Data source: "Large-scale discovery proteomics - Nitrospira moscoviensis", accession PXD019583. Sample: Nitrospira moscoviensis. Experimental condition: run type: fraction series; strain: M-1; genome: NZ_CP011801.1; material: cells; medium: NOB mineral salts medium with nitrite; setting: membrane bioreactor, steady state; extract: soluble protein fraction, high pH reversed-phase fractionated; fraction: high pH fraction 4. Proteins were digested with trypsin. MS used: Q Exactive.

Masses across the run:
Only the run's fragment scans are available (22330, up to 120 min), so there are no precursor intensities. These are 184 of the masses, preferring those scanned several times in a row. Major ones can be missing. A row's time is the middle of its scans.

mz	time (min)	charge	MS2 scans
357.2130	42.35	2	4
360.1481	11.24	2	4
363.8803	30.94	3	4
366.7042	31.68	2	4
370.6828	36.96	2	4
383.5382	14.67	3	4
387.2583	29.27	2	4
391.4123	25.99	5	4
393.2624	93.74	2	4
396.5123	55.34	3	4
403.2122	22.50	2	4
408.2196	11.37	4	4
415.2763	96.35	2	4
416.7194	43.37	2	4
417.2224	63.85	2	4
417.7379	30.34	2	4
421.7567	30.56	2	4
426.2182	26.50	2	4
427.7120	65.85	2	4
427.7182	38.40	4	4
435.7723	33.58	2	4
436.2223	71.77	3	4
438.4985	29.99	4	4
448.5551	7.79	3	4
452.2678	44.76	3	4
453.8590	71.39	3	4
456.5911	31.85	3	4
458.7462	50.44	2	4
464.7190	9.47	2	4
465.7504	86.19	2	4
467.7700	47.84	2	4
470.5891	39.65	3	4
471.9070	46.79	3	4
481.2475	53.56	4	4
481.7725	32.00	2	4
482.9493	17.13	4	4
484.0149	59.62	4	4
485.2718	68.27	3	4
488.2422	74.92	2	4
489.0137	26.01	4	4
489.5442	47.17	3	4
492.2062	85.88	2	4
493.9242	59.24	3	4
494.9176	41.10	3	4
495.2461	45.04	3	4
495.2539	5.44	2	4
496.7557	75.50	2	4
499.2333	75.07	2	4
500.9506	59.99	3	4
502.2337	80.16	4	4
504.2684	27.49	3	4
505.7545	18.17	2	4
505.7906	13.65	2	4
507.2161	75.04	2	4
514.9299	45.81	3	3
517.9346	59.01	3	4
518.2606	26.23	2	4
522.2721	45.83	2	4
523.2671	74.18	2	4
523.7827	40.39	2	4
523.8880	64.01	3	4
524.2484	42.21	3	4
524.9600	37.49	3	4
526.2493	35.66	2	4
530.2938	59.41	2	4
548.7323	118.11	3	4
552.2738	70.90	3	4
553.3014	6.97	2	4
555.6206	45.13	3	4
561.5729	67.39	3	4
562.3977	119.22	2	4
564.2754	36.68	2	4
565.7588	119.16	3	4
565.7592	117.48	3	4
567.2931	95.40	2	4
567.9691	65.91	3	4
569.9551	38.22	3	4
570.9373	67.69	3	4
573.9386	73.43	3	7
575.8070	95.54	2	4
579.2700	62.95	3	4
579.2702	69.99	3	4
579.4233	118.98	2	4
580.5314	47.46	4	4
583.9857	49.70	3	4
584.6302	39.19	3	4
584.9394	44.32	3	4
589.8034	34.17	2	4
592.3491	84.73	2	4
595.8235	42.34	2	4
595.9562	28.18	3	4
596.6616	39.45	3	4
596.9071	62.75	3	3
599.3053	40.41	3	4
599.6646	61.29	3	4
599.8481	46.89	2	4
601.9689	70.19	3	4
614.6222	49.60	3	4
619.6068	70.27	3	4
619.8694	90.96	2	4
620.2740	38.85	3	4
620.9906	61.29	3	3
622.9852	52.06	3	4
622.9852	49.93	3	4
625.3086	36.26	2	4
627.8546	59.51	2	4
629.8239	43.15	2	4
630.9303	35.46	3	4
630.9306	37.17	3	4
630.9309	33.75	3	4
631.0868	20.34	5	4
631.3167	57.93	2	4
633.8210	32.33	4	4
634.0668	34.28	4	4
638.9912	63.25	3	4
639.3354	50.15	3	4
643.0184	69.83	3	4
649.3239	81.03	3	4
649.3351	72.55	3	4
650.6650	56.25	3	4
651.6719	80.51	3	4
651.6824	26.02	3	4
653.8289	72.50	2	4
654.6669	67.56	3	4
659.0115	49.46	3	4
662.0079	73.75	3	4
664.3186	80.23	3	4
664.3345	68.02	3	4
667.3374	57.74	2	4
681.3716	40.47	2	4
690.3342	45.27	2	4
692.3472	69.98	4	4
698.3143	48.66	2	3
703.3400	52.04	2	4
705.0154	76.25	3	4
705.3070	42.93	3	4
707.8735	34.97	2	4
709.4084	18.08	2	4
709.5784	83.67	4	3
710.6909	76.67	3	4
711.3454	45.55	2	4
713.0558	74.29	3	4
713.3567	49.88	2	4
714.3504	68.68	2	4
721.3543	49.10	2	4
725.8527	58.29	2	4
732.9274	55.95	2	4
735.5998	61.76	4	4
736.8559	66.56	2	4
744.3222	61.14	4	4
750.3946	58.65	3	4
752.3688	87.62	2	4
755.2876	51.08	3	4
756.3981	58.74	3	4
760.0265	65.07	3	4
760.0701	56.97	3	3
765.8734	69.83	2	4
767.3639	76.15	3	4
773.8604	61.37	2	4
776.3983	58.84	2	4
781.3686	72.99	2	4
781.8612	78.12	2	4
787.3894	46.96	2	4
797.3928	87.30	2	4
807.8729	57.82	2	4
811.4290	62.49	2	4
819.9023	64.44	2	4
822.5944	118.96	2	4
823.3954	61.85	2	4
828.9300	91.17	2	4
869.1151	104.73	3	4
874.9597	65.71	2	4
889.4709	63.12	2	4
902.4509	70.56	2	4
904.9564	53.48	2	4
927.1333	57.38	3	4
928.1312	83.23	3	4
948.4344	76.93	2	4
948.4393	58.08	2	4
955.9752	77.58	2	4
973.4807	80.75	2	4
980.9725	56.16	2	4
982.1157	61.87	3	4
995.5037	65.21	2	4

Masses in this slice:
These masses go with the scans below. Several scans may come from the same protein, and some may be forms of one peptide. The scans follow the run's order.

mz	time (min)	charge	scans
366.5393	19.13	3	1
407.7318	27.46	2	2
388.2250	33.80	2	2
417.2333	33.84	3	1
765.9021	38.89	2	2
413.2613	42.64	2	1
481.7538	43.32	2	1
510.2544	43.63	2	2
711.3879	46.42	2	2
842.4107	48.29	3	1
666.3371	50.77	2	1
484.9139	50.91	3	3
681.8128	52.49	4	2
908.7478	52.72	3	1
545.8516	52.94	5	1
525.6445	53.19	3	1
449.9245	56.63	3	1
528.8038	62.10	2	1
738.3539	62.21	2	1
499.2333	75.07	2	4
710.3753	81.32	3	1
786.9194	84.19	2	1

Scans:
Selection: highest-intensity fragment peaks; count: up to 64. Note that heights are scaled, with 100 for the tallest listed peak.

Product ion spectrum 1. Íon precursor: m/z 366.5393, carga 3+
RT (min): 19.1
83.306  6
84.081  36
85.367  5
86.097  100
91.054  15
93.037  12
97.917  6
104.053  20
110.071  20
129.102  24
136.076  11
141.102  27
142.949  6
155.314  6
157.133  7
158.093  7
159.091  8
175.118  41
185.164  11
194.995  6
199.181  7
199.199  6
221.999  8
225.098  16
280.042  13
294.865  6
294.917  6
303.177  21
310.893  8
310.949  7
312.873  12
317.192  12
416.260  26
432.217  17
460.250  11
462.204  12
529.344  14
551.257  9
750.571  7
Explained peaks:
- 175.12: y1 +R
- 303.18: y2 +Q
- 416.26: y3 +L
- 529.34: y4 +L
- 225.10: b2 +HS
- 158.09: y1-NH3
- 551.26: b6-H2O
- 86.10: Imm-L/I
- 110.07: Imm-H
Leading candidate: HSATTALLQR (confident, 99%)
Source protein: UvrABC system protein B (uvrB, A0A0K2GG86)

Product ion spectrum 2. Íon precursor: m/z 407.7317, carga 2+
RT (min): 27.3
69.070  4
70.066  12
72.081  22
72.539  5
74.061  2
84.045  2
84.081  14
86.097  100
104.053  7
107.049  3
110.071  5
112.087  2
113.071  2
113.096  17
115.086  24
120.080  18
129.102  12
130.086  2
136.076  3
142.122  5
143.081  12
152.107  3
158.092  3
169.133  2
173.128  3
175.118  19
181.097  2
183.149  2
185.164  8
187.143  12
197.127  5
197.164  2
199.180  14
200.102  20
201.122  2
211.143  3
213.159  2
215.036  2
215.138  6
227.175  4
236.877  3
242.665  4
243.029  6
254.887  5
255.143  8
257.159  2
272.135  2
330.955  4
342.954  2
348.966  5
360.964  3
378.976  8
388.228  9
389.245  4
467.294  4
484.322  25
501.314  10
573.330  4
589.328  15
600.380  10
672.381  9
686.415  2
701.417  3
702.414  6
Explained peaks:
- 175.12: y1 +R
- 484.32: y4 +PLV
- 242.67: y4(2+)
- 672.38: y6 +GM
- 143.08: b2 +AA
- 200.10: b3 +G
- 158.09: y1-NH3
- 257.16: y2-NH3
- 467.29: y4-NH3
- 115.09: a2
- 183.15: internal-PL-CO
- 185.16: internal-LV-CO
- 211.14: internal-PL
- 213.16: internal-LV
- 70.07: Imm-P
- 72.08: Imm-V
- 86.10: Imm-L/I
- 104.05: Imm-M
- 112.09: Imm-R-NH3
Leading candidate: AAGMPLVR (probable, 95%)
Source protein: Multidrug efflux system protein (NITMOv2_0025, A0A0K2G6J6)

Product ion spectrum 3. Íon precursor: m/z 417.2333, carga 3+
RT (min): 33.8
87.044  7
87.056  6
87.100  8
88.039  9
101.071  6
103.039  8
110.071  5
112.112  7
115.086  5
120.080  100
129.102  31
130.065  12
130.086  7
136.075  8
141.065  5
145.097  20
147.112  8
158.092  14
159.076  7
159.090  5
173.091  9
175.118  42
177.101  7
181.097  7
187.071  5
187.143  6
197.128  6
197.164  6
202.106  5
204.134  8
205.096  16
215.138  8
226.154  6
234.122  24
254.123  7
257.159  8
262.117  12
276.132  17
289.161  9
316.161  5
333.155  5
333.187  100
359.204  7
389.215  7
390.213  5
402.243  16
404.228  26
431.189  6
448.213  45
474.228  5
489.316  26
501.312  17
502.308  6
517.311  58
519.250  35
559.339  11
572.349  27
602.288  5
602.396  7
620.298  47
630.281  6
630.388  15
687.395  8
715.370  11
Explained peaks:
- 175.12: y1 +R
- 333.19: y3 +GT
- 448.21: y4 +D
- 519.25: y5 +A
- 620.30: y6 +T
- 257.16: b3 +KGA
- 404.23: b4 +F
- 517.31: b5 +I
- 630.39: b6 +L
- 158.09: y1-NH3
- 316.16: y3-NH3
- 431.19: y4-NH3
- 602.29: y6-H2O
- 715.37: y7-H2O
- 120.08: b3-H2O(2+)
- 489.32: a5
- 602.40: a6
- 141.07: internal-GT-H2O
- 145.10: internal-TA-CO
- 159.08: internal-GT
- 173.09: internal-TA
- 187.07: internal-AD
- 187.14: internal-LT-CO
- 197.13: internal-LT-H2O
- 215.14: internal-LT
- 276.13: internal-GAF
- 389.22: internal-GAFI
- 88.04: Imm-D
Leading candidate: KGAFILTADGTR (confident, 99%)
Source protein: Exo-alpha-sialidase (NITMOv2_0447, A0A0K2G7E8)
Probably co-isolated: NFAVIGGR, 2+, precursor 417.23. Ions: b2 262.12, y3 289.16, b3 333.16, y4 402.24, y5 501.31, y6 572.35

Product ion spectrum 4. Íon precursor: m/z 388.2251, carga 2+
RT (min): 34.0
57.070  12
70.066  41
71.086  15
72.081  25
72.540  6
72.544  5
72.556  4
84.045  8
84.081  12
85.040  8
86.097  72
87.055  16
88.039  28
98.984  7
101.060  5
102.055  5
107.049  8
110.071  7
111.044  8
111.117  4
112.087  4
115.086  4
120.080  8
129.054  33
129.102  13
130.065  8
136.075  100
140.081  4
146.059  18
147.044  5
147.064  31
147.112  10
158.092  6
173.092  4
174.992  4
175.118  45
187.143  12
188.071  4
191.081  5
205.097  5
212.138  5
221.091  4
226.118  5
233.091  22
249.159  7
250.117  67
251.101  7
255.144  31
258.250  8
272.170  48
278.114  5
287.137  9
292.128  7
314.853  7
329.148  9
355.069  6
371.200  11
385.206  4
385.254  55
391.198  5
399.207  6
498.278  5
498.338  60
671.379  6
Explained peaks: -
Leading candidate: unassigned

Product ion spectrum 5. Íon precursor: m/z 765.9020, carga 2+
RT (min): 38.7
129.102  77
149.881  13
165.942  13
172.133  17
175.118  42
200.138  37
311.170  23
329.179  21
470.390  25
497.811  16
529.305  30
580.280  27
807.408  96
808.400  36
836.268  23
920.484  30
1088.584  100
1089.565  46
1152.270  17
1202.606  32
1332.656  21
Explained peaks:
- 175.12: y1 +R
- 580.28: y5
- 807.41: y8 +GGI
- 920.48: y9 +I
- 1088.58: y11 +PA
- 1202.61: y12 +N
- 200.14: b2 +AK
- 329.18: b3 +E
- 311.17: b3-H2O
Leading candidate: AKENPAIGGIGSNFR (confident, 99%)
Source protein: Multidrug efflux system protein (NITMOv2_0025, A0A0K2G6J6)

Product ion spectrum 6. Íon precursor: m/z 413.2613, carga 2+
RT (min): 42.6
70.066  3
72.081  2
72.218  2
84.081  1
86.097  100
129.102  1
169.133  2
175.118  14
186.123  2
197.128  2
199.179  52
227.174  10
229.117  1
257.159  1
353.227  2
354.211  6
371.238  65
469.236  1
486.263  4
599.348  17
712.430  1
Explained peaks:
- 175.12: y1 +R
- 371.24: y3 +PV
- 486.26: y4 +D
- 599.35: y5 +L
- 712.43: y6 +I
- 227.17: b2 +LI
- 257.16: y2-NH3
- 353.23: y3-H2O
- 354.21: y3-NH3
- 469.24: y4-NH3
- 199.18: a2
- 169.13: internal-PV-CO
- 197.13: internal-PV
- 229.12: internal-LD
- 70.07: Imm-P
- 72.08: Imm-V
- 86.10: Imm-L/I
Leading candidate: LILDPVR (confident, 99%)
Source protein: Multidrug efflux system protein (NITMOv2_0025, A0A0K2G6J6)

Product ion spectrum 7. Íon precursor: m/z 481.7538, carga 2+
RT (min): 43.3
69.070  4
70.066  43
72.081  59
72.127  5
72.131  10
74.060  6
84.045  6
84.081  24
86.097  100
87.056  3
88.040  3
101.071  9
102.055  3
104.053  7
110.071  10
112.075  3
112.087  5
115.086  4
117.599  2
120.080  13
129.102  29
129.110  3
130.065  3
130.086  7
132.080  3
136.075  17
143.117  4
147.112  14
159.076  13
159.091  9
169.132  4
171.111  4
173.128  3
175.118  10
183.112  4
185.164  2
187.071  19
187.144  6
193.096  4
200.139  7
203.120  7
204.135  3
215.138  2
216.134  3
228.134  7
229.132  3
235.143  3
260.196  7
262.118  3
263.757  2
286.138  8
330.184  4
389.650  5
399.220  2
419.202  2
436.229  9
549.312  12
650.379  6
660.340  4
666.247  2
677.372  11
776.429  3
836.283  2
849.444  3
Explained peaks:
- 175.12: y1 +R
- 436.23: y3 +FN
- 549.31: y4 +I
- 677.37: y5 +Q
- 187.07: b2 +DA
- 286.14: b3 +V
- 419.20: y3-NH3
- 660.34: y5-NH3
- 88.04: a1
- 159.08: a2
- 143.12: internal-AV-CO
- 171.11: internal-AV
- 200.14: internal-VQ-CO
- 228.13: internal-VQ
- 262.12: internal-FN
- 72.08: Imm-V
- 84.05: Imm-Q-NH3
- 86.10: Imm-L/I
- 87.06: Imm-N
- 101.07: Imm-Q
- 112.09: Imm-R-NH3
- 120.08: Imm-F
Leading candidate: DAVQIFNR (confident, 99%)
Source protein: Right handed beta helix domain-containing protein (NITMOv2_0314, A0A0K2G816)

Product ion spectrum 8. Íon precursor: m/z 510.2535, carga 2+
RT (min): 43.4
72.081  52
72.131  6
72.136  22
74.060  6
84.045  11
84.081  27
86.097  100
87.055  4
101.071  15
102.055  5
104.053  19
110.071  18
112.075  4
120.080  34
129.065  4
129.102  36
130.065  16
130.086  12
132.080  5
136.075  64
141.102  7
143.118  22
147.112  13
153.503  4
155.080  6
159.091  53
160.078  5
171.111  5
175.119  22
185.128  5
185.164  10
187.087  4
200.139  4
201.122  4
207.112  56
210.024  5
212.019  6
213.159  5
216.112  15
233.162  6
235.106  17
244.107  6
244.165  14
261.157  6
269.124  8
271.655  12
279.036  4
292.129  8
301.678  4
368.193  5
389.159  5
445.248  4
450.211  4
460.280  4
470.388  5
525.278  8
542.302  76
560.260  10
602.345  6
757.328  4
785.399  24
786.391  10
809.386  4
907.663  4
Explained peaks:
- 175.12: y1 +R
- 445.25: y4 +GNV
- 542.30: y5 +P
- 271.66: y5(2+)
- 785.40: y7 +GW
- 235.11: b2 +AY
- 292.13: b3 +G
- 525.28: y5-NH3
- 207.11: a2
- 155.08: internal-PG
- 216.11: internal-GW-CO
- 244.11: internal-GW
- 269.12: internal-PGN
- 368.19: internal-PGNV
- 72.08: Imm-V
- 87.06: Imm-N
- 136.08: Imm-Y
- 159.09: Imm-W
Leading candidate: AYGWPGNVR (confident, 99%)
Source protein: DNA-binding protein Fis / transcriptional regulator, Fis family (NITMOv2_0458, A0A0K2G7P6)

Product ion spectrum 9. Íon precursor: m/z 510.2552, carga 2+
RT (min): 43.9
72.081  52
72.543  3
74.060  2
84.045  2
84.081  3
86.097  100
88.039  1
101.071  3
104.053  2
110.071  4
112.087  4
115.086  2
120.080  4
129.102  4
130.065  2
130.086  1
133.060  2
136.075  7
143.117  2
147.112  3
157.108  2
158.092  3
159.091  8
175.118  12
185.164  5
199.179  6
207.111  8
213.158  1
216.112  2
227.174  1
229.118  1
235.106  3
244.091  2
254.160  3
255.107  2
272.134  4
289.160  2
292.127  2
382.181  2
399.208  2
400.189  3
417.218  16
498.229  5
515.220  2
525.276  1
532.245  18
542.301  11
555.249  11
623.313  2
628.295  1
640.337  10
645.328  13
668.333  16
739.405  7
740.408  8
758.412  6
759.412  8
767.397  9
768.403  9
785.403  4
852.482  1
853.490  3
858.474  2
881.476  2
Same precursor as scan 8 and at about the same time. Shared peaks include that scan's b2, b3, y1, y5 and y7.
Explained peaks:
- 175.12: y1 +R
- 542.30: y5
- 785.40: y7 +GW
- 235.11: b2 +AY
- 292.13: b3 +G
- 157.11: y1-H2O
- 158.09: y1-NH3
- 525.28: y5-NH3
- 207.11: a2
- 72.08: Imm-V
- 112.09: Imm-R-NH3
- 136.08: Imm-Y
- 159.09: Imm-W
Leading candidate: AYGWPGNVR (probable, 95%)
Source protein: DNA-binding protein Fis / transcriptional regulator, Fis family (NITMOv2_0458, A0A0K2G7P6)
Probably co-isolated: RPEDGIVLIDQNR, 3+, precursor 508.94. Ions: b2 254.16, y2 289.16, y3 417.22, b4 498.23, y4 532.25, b5 555.25, y5 645.33, b6 668.33, y6 758.41, b7 767.40

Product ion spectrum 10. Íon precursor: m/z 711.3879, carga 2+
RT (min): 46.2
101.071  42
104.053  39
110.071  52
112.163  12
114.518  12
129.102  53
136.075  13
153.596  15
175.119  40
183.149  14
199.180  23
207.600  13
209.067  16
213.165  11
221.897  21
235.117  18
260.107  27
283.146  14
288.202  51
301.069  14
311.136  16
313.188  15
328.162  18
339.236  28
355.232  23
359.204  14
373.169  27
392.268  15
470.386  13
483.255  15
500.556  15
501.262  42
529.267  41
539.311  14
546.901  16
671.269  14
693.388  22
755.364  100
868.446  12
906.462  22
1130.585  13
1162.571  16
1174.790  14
Explained peaks:
- 175.12: y1 +R
- 529.27: y4 +PEQ
- 755.36: y6 +PE
- 868.45: y7 +I
- 355.23: b3 +LIQ
- 199.18: a2
- 313.19: internal-IQA
- 328.16: internal-QAQ
- 101.07: Imm-Q
Leading candidate: LIQAQIPEPEQR (probable, 90%)
Source protein: Putative DeoR-family transcriptional regulator (NITMOv2_4137, A0A0K2GI39)

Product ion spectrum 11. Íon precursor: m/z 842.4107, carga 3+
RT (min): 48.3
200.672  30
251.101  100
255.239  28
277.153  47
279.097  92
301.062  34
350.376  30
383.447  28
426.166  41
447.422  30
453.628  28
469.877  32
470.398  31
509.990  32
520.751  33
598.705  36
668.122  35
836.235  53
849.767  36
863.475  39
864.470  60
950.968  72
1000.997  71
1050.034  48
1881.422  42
Explained peaks:
- 863.48: y7
- 950.97: y16(2+)
- 1050.03: y18(2+) +VV
- 279.10: b2 +DY
- 426.17: b3 +F
- 251.10: a2
Leading candidate: DYFVVSAHREENVDSPTQFRK isolated at M+1 (possible, 60%); or another sequence or form (possible, 40%)
Source protein: UDP-N-acetylglucosamine 2-epimerase (NITMOv2_3487, A0A0K2GG94), if the peptide is right

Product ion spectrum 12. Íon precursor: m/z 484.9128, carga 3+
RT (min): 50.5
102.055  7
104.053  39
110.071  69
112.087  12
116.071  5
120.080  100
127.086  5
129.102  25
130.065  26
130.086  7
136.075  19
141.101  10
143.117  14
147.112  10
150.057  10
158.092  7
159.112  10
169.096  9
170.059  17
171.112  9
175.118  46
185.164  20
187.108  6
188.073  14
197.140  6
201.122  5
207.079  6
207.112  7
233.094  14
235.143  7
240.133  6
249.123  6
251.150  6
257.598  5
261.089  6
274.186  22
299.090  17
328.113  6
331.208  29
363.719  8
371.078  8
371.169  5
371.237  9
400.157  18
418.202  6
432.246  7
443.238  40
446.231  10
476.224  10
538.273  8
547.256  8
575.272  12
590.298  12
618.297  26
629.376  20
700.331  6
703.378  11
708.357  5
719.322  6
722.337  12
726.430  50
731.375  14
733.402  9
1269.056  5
Explained peaks:
- 175.12: y1 +R
- 274.19: y2 +V
- 331.21: y3 +G
- 446.23: y4 +D
- 575.27: y5 +E
- 722.34: y6 +F
- 476.22: b4
- 547.26: b5 +A
- 618.30: b6 +A
- 731.38: b7 +L
- 158.09: y1-NH3
- 590.30: a6
- 703.38: a7
- 102.06: Imm-E
- 112.09: Imm-R-NH3
- 120.08: Imm-F
Leading candidate: FRGDAALFEDGVR (confident, 99%)
Source protein: Cobyric acid synthase (cobQ, A0A0K2GCD3)

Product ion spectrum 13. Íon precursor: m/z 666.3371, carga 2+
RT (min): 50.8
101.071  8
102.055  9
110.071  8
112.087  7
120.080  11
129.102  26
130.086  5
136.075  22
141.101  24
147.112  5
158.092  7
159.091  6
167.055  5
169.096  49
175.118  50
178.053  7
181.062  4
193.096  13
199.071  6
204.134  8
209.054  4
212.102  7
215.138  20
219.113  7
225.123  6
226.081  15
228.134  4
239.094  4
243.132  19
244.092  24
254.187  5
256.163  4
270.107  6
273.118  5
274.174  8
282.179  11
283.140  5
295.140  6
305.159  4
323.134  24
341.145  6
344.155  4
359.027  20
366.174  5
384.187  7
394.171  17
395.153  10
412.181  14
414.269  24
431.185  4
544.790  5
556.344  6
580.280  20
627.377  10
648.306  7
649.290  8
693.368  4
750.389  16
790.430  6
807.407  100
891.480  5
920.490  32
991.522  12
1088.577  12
Compared with scan 5, this peptide measures about 199.13 Da lighter. Shared peaks include scan 5's y1, y5, y8, y9 and y11.
Explained peaks:
- 175.12: y1 +R
- 580.28: y5
- 693.37: y6 +I
- 750.39: y7 +G
- 807.41: y8 +G
- 920.49: y9 +I
- 991.52: y10 +A
- 1088.58: y11 +P
- 544.79: y11(2+)
- 244.09: b2 +EN
- 341.15: b3 +P
- 412.18: b4 +A
- 158.09: y1-NH3
- 305.16: y2-NH3
- 226.08: b2-H2O
- 323.13: b3-H2O
- 394.17: b4-H2O
- 395.15: b4-NH3
- 102.06: a1
- 384.19: a4
- 141.10: internal-PA-CO
- 169.10: internal-PA
- 212.10: internal-NP
- 228.13: internal-IGG
- 282.18: internal-PAI
- 283.14: internal-NPA
- 112.09: Imm-R-NH3
- 120.08: Imm-F
Leading candidate: ENPAIGGIGSNFR (confident, 99%)
Source protein: Multidrug efflux system protein (NITMOv2_0025, A0A0K2G6J6)

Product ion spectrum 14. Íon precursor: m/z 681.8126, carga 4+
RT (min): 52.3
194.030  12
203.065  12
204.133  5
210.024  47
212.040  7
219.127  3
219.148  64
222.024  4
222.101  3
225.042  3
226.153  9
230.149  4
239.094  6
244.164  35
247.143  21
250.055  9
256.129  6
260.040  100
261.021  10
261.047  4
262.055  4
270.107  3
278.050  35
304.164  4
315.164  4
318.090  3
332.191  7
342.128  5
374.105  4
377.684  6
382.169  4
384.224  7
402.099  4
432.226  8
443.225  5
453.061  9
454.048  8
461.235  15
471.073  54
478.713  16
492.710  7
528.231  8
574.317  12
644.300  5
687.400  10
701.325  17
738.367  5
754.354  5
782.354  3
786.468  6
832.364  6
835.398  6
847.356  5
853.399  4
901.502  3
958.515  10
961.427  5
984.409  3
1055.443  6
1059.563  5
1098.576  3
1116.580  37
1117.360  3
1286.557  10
Explained peaks:
- 244.16: y2 +PK
- 432.23: y4 +GM
- 644.30: y6 +PD
- 701.33: y7 +G
- 832.36: y8 +M
- 1286.56: y12
- 835.40: y16(2+)
- 203.07: b2 +SD
- 318.09: b3 +D
- 847.36: b8
- 984.41: b9 +H
- 492.71: b9(2+)
- 1055.44: b10 +A
- 528.23: b10(2+)
- 226.15: y2-H2O
Leading candidate: SDDGGKTWHAPGTKPEDLMGPDGMPK (probable, 90%)
Source protein: Exo-alpha-sialidase (NITMOv2_0447, A0A0K2G7E8)

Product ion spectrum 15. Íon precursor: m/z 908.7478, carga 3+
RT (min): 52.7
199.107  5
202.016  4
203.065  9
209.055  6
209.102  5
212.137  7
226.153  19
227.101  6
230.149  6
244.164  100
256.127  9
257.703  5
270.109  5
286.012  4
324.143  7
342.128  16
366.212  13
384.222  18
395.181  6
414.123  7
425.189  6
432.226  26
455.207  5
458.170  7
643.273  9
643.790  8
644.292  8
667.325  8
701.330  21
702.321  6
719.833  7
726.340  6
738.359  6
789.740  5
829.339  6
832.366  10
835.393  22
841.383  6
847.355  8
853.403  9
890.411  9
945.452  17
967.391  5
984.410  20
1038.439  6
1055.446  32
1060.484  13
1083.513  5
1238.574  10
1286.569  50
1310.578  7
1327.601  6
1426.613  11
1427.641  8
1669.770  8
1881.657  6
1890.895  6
Same neutral mass as scan 14, at another charge and at about the same time. The peaks in common include that scan's b9, b10, y2, y4, y7, y8, y12 and y16(2+).
Explained peaks:
- 244.16: y2 +PK
- 432.23: y4 +GM
- 701.33: y7 +GPD
- 832.37: y8 +M
- 945.45: y9 +L
- 1060.48: y10 +D
- 1286.57: y12 +PE
- 643.79: y12(2+)
- 1669.77: y16
- 835.39: y16(2+)
- 203.07: b2 +SD
- 847.36: b8
- 984.41: b9 +H
- 1055.45: b10 +A
- 1310.58: b13 +PGT
- 719.83: b14(2+) +K
- 890.41: b17(2+) +PED
- 226.15: y2-H2O
- 414.12: b5-H2O
- 643.27: b7-H2O
- 829.34: b8-H2O
- 967.39: b9-NH3
- 1038.44: b10-NH3
- 199.11: internal-PE-CO
- 209.10: internal-HA
- 212.14: internal-KT-H2O
- 227.10: internal-PE
- 230.15: internal-KT
- 256.13: internal-PGT
- 270.11: internal-GPD
- 324.14: internal-WH
- 342.13: internal-PED
- 384.22: internal-PGTK
- 395.18: internal-WHA
- 425.19: internal-TWH
- 644.29: y12(2+) isotope
Leading candidate: SDDGGKTWHAPGTKPEDLMGPDGMPK (probable, 90%)
Source protein: Exo-alpha-sialidase (NITMOv2_0447, A0A0K2G7E8)

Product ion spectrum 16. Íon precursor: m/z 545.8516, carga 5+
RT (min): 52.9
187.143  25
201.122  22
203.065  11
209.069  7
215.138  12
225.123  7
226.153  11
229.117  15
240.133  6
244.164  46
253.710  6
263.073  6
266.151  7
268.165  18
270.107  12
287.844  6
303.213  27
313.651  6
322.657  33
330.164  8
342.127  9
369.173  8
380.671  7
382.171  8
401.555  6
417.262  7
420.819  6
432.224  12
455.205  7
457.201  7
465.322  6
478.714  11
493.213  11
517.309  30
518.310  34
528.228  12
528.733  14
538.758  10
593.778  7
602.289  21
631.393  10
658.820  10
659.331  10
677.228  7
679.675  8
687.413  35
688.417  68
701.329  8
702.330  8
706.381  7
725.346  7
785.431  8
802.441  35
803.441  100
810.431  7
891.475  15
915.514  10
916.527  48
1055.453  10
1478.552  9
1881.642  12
Explained peaks:
- 244.16: y2 +PK
- 432.22: y4 +GM
- 322.66: y6(2+) +PD
- 701.33: y7 +G
- 203.07: b2 +SD
- 1055.45: b10
- 528.23: b10(2+)
- 226.15: y2-H2O
- 313.65: y6-H2O(2+)
- 528.73: b10(2+) isotope
- 702.33: y7 isotope
Leading candidate: SDDGGKTWHAPGTKPEDLMGPDGMPK isolated at M+1 (possible, 60%); or another sequence or form (possible, 40%)
Source protein: Exo-alpha-sialidase (NITMOv2_0447, A0A0K2G7E8), if the peptide is right

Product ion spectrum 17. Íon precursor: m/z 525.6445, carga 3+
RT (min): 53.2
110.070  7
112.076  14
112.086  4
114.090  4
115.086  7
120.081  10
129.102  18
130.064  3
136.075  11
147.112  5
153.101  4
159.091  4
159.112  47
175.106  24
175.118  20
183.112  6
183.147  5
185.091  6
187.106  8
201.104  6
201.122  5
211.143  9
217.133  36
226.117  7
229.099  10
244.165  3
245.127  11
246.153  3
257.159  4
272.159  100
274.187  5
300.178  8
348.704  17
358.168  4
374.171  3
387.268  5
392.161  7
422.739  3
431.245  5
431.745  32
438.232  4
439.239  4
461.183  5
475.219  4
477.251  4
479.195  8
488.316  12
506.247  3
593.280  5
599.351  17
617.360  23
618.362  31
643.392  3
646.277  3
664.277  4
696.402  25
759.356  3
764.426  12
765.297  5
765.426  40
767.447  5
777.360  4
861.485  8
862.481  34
Explained peaks:
- 175.12: y1 +R
- 274.19: y2 +V
- 599.35: y5 +PEV
- 300.18: y5(2+)
- 696.40: y6 +P
- 348.70: y6(2+)
- 257.16: y2-NH3
- 211.14: b2-NH3
- 112.09: Imm-R-NH3
Leading candidate: VKLAEPQLPPEVVR (probable, 90%)
Source protein: Multidrug efflux system protein (NITMOv2_0025, A0A0K2G6J6)
Probably co-isolated: SVPFETIVR, 2+, precursor 524.29. Ions: b2 187.11, y3 387.27, y4 488.32, y5 617.36, y6 764.43, y7 861.49

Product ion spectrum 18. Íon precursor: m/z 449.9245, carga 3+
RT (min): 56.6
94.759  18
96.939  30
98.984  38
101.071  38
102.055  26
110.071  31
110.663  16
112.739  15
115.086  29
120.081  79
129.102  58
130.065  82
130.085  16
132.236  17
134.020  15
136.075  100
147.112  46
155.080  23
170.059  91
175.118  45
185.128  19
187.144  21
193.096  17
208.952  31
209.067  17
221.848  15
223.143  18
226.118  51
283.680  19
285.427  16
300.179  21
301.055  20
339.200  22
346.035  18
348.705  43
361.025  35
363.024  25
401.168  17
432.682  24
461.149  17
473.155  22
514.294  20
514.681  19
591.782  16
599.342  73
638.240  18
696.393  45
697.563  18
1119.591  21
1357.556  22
Relative to scan 17, the neutral mass is about 227.16 Da lighter. Recurring here: that scan's y1, y5, y5(2+), y6 and y6(2+).
Explained peaks:
- 175.12: y1 +R
- 599.34: y5
- 300.18: y5(2+)
- 696.39: y6 +P
- 348.71: y6(2+)
- 185.13: b2 +LA
- 101.07: Imm-Q
- 102.06: Imm-E
Leading candidate: LAEPQLPPEVVR (probable, 90%)
Source protein: Multidrug efflux system protein (NITMOv2_0025, A0A0K2G6J6)

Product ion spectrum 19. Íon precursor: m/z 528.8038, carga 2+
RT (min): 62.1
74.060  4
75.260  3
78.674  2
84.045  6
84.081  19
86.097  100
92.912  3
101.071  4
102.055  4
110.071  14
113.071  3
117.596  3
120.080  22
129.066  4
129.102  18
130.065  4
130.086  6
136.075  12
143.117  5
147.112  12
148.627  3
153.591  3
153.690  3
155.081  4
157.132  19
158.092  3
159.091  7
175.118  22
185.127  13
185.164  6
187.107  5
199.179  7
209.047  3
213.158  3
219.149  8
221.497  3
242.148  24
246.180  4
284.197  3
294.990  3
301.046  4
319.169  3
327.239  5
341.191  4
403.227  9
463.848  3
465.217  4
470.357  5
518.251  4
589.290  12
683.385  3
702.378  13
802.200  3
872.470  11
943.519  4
Explained peaks:
- 175.12: y1 +R
- 403.23: y3 +LD
- 518.25: y4 +D
- 589.29: y5 +A
- 702.38: y6 +I
- 872.47: y8 +GL
- 943.52: y9 +A
- 185.13: b2 +LA
- 242.15: b3 +G
- 158.09: y1-NH3
- 157.13: a2
- 101.07: internal-AG-CO
- 129.07: internal-AG
- 284.20: internal-GLI
- 86.10: Imm-L/I
Leading candidate: LAGLIADLDR (confident, 99%)
Source protein: DNA-binding protein Fis / transcriptional regulator, Fis family (NITMOv2_0458, A0A0K2G7P6)

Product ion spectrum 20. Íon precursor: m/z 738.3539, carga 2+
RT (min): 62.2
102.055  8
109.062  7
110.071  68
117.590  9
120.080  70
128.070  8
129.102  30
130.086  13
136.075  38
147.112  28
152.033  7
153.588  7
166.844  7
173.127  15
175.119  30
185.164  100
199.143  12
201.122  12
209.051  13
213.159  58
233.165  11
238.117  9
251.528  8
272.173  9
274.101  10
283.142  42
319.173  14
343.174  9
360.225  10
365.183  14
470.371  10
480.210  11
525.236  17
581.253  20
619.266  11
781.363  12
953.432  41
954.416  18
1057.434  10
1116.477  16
Explained peaks:
- 147.11: y1 +K
- 365.18: y3 +SM
- 480.21: y4 +D
- 581.25: y5 +T
- 781.36: y7 +TV
- 953.43: y9 +GD
- 1116.48: y10 +Y
- 213.16: b2 +VI
- 360.23: b3 +F
- 129.10: y1-H2O
- 130.09: y1-NH3
- 185.16: a2
- 173.13: internal-TV-CO
- 201.12: internal-TV
- 274.10: internal-GDT
- 120.08: Imm-F
- 136.08: Imm-Y
Leading candidate: VIFYGDTVTDSMK (confident, 99%)
Source protein: UvrABC system protein B (uvrB, A0A0K2GG86)

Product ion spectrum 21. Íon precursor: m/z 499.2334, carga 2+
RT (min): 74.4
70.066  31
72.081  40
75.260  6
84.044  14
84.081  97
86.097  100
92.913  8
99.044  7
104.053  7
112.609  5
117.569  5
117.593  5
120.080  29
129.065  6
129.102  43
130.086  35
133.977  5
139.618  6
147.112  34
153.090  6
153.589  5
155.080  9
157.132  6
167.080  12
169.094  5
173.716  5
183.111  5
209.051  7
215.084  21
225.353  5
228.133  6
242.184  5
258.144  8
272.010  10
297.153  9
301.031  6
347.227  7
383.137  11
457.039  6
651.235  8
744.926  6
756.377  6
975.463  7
Explained peaks: -
Leading candidate: unassigned

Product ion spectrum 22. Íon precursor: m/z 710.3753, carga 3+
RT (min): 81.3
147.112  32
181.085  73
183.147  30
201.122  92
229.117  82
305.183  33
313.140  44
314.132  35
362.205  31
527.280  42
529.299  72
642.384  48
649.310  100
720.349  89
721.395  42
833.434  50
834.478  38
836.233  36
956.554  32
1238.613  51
Explained peaks:
- 147.11: y1 +K
- 305.18: y3 +TG
- 362.21: y4 +G
- 649.31: y7 +GET
- 720.35: y8 +A
- 833.43: y9 +I
- 229.12: b2 +DI
- 527.28: b5 +AQV
- 201.12: a2
- 314.13: internal-PTD
Leading candidate: DIAQVAPTDATVLIAGETGTGK isolated at M+1 (probable, 90%)
Source protein: DNA-binding protein Fis / transcriptional regulator, Fis family (NITMOv2_0458, A0A0K2G7P6)

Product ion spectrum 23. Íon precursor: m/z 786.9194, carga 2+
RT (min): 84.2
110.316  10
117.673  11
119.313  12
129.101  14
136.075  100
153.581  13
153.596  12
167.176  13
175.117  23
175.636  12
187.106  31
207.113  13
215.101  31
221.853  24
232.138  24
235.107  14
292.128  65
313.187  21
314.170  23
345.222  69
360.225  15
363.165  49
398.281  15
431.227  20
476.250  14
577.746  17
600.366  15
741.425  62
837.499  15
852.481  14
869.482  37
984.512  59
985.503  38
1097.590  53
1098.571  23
Explained peaks:
- 175.12: y1 +R
- 232.14: y2 +G
- 345.22: y3 +I
- 741.43: y7
- 869.48: y8 +Q
- 984.51: y9 +D
- 1097.59: y10 +L
- 292.13: b3 +GAY
- 363.17: b4 +A
- 476.25: b5 +L
- 207.11: internal-AY-CO
- 235.11: internal-AY
- 136.08: Imm-Y
Leading candidate: GAYALLDQPLADIGR (confident, 99%)
Source protein: Right handed beta helix domain-containing protein (NITMOv2_0314, A0A0K2G816)

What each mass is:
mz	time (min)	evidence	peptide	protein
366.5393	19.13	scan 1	HSATTALLQR	uvrB
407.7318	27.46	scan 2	AAGMPLVR	Multidrug efflux system protein (A0A0K2G6J6)
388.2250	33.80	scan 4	unknown	-
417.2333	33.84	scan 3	KGAFILTADGTR	Exo-alpha-sialidase (A0A0K2G7E8)
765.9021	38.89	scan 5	AKENPAIGGIGSNFR	Multidrug efflux system protein (A0A0K2G6J6)
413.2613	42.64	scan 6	LILDPVR	Multidrug efflux system protein (A0A0K2G6J6)
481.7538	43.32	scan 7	DAVQIFNR	Right handed beta helix domain-containing protein (A0A0K2G816)
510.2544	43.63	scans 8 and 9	AYGWPGNVR	DNA-binding protein Fis / transcriptional regulator, Fis family (A0A0K2G7P6)
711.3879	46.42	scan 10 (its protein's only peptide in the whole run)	LIQAQIPEPEQR	Putative DeoR-family transcriptional regulator (A0A0K2GI39) (rests on one peptide)
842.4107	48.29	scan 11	DYFVVSAHREENVDSPTQFRK isolated at M+1 (uncertain)	UDP-N-acetylglucosamine 2-epimerase (A0A0K2GG94), if the peptide is right
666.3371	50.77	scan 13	ENPAIGGIGSNFR	Multidrug efflux system protein (A0A0K2G6J6)
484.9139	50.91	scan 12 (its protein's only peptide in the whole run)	FRGDAALFEDGVR	cobQ (rests on one peptide)
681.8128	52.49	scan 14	SDDGGKTWHAPGTKPEDLMGPDGMPK	Exo-alpha-sialidase (A0A0K2G7E8)
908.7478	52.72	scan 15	SDDGGKTWHAPGTKPEDLMGPDGMPK	Exo-alpha-sialidase (A0A0K2G7E8)
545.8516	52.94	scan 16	SDDGGKTWHAPGTKPEDLMGPDGMPK isolated at M+1 (uncertain)	Exo-alpha-sialidase (A0A0K2G7E8), if the peptide is right
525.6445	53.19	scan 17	VKLAEPQLPPEVVR	Multidrug efflux system protein (A0A0K2G6J6)
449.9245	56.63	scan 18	LAEPQLPPEVVR	Multidrug efflux system protein (A0A0K2G6J6)
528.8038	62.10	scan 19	LAGLIADLDR	DNA-binding protein Fis / transcriptional regulator, Fis family (A0A0K2G7P6)
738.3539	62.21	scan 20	VIFYGDTVTDSMK	uvrB
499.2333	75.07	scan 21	unknown	-
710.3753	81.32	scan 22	DIAQVAPTDATVLIAGETGTGK isolated at M+1	DNA-binding protein Fis / transcriptional regulator, Fis family (A0A0K2G7P6)
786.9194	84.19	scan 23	GAYALLDQPLADIGR	Right handed beta helix domain-containing protein (A0A0K2G816)

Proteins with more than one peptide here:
- Scans 1 and 20: 2 peptides of UvrABC system protein B (uvrB, A0A0K2GG86). These scans cover residues 123-132 and 549-561 of its 665 residues.
- Scans 2, 5, 6, 13, 17 and 18: 6 peptides of Multidrug efflux system protein (NITMOv2_0025, A0A0K2G6J6). These scans cover residues 112-125, 188-194, 703-717 and 973-980 of its 1084 residues.
- Scans 3, 14 and 15: 2 peptides of Exo-alpha-sialidase (NITMOv2_0447, A0A0K2G7E8). These scans cover residues 12-23 and 67-92 of its 393 residues. Scan 16 may belong here too.
- Scans 7 and 23: 2 peptides of Right handed beta helix domain-containing protein (NITMOv2_0314, A0A0K2G816). These scans cover residues 70-77 and 251-265 of its 265 residues.
- Scans 8, 9, 19 and 22: 3 peptides of DNA-binding protein Fis / transcriptional regulator, Fis family (NITMOv2_0458, A0A0K2G7P6). These scans cover residues 239-248, 342-363 and 539-547 of its 647 residues.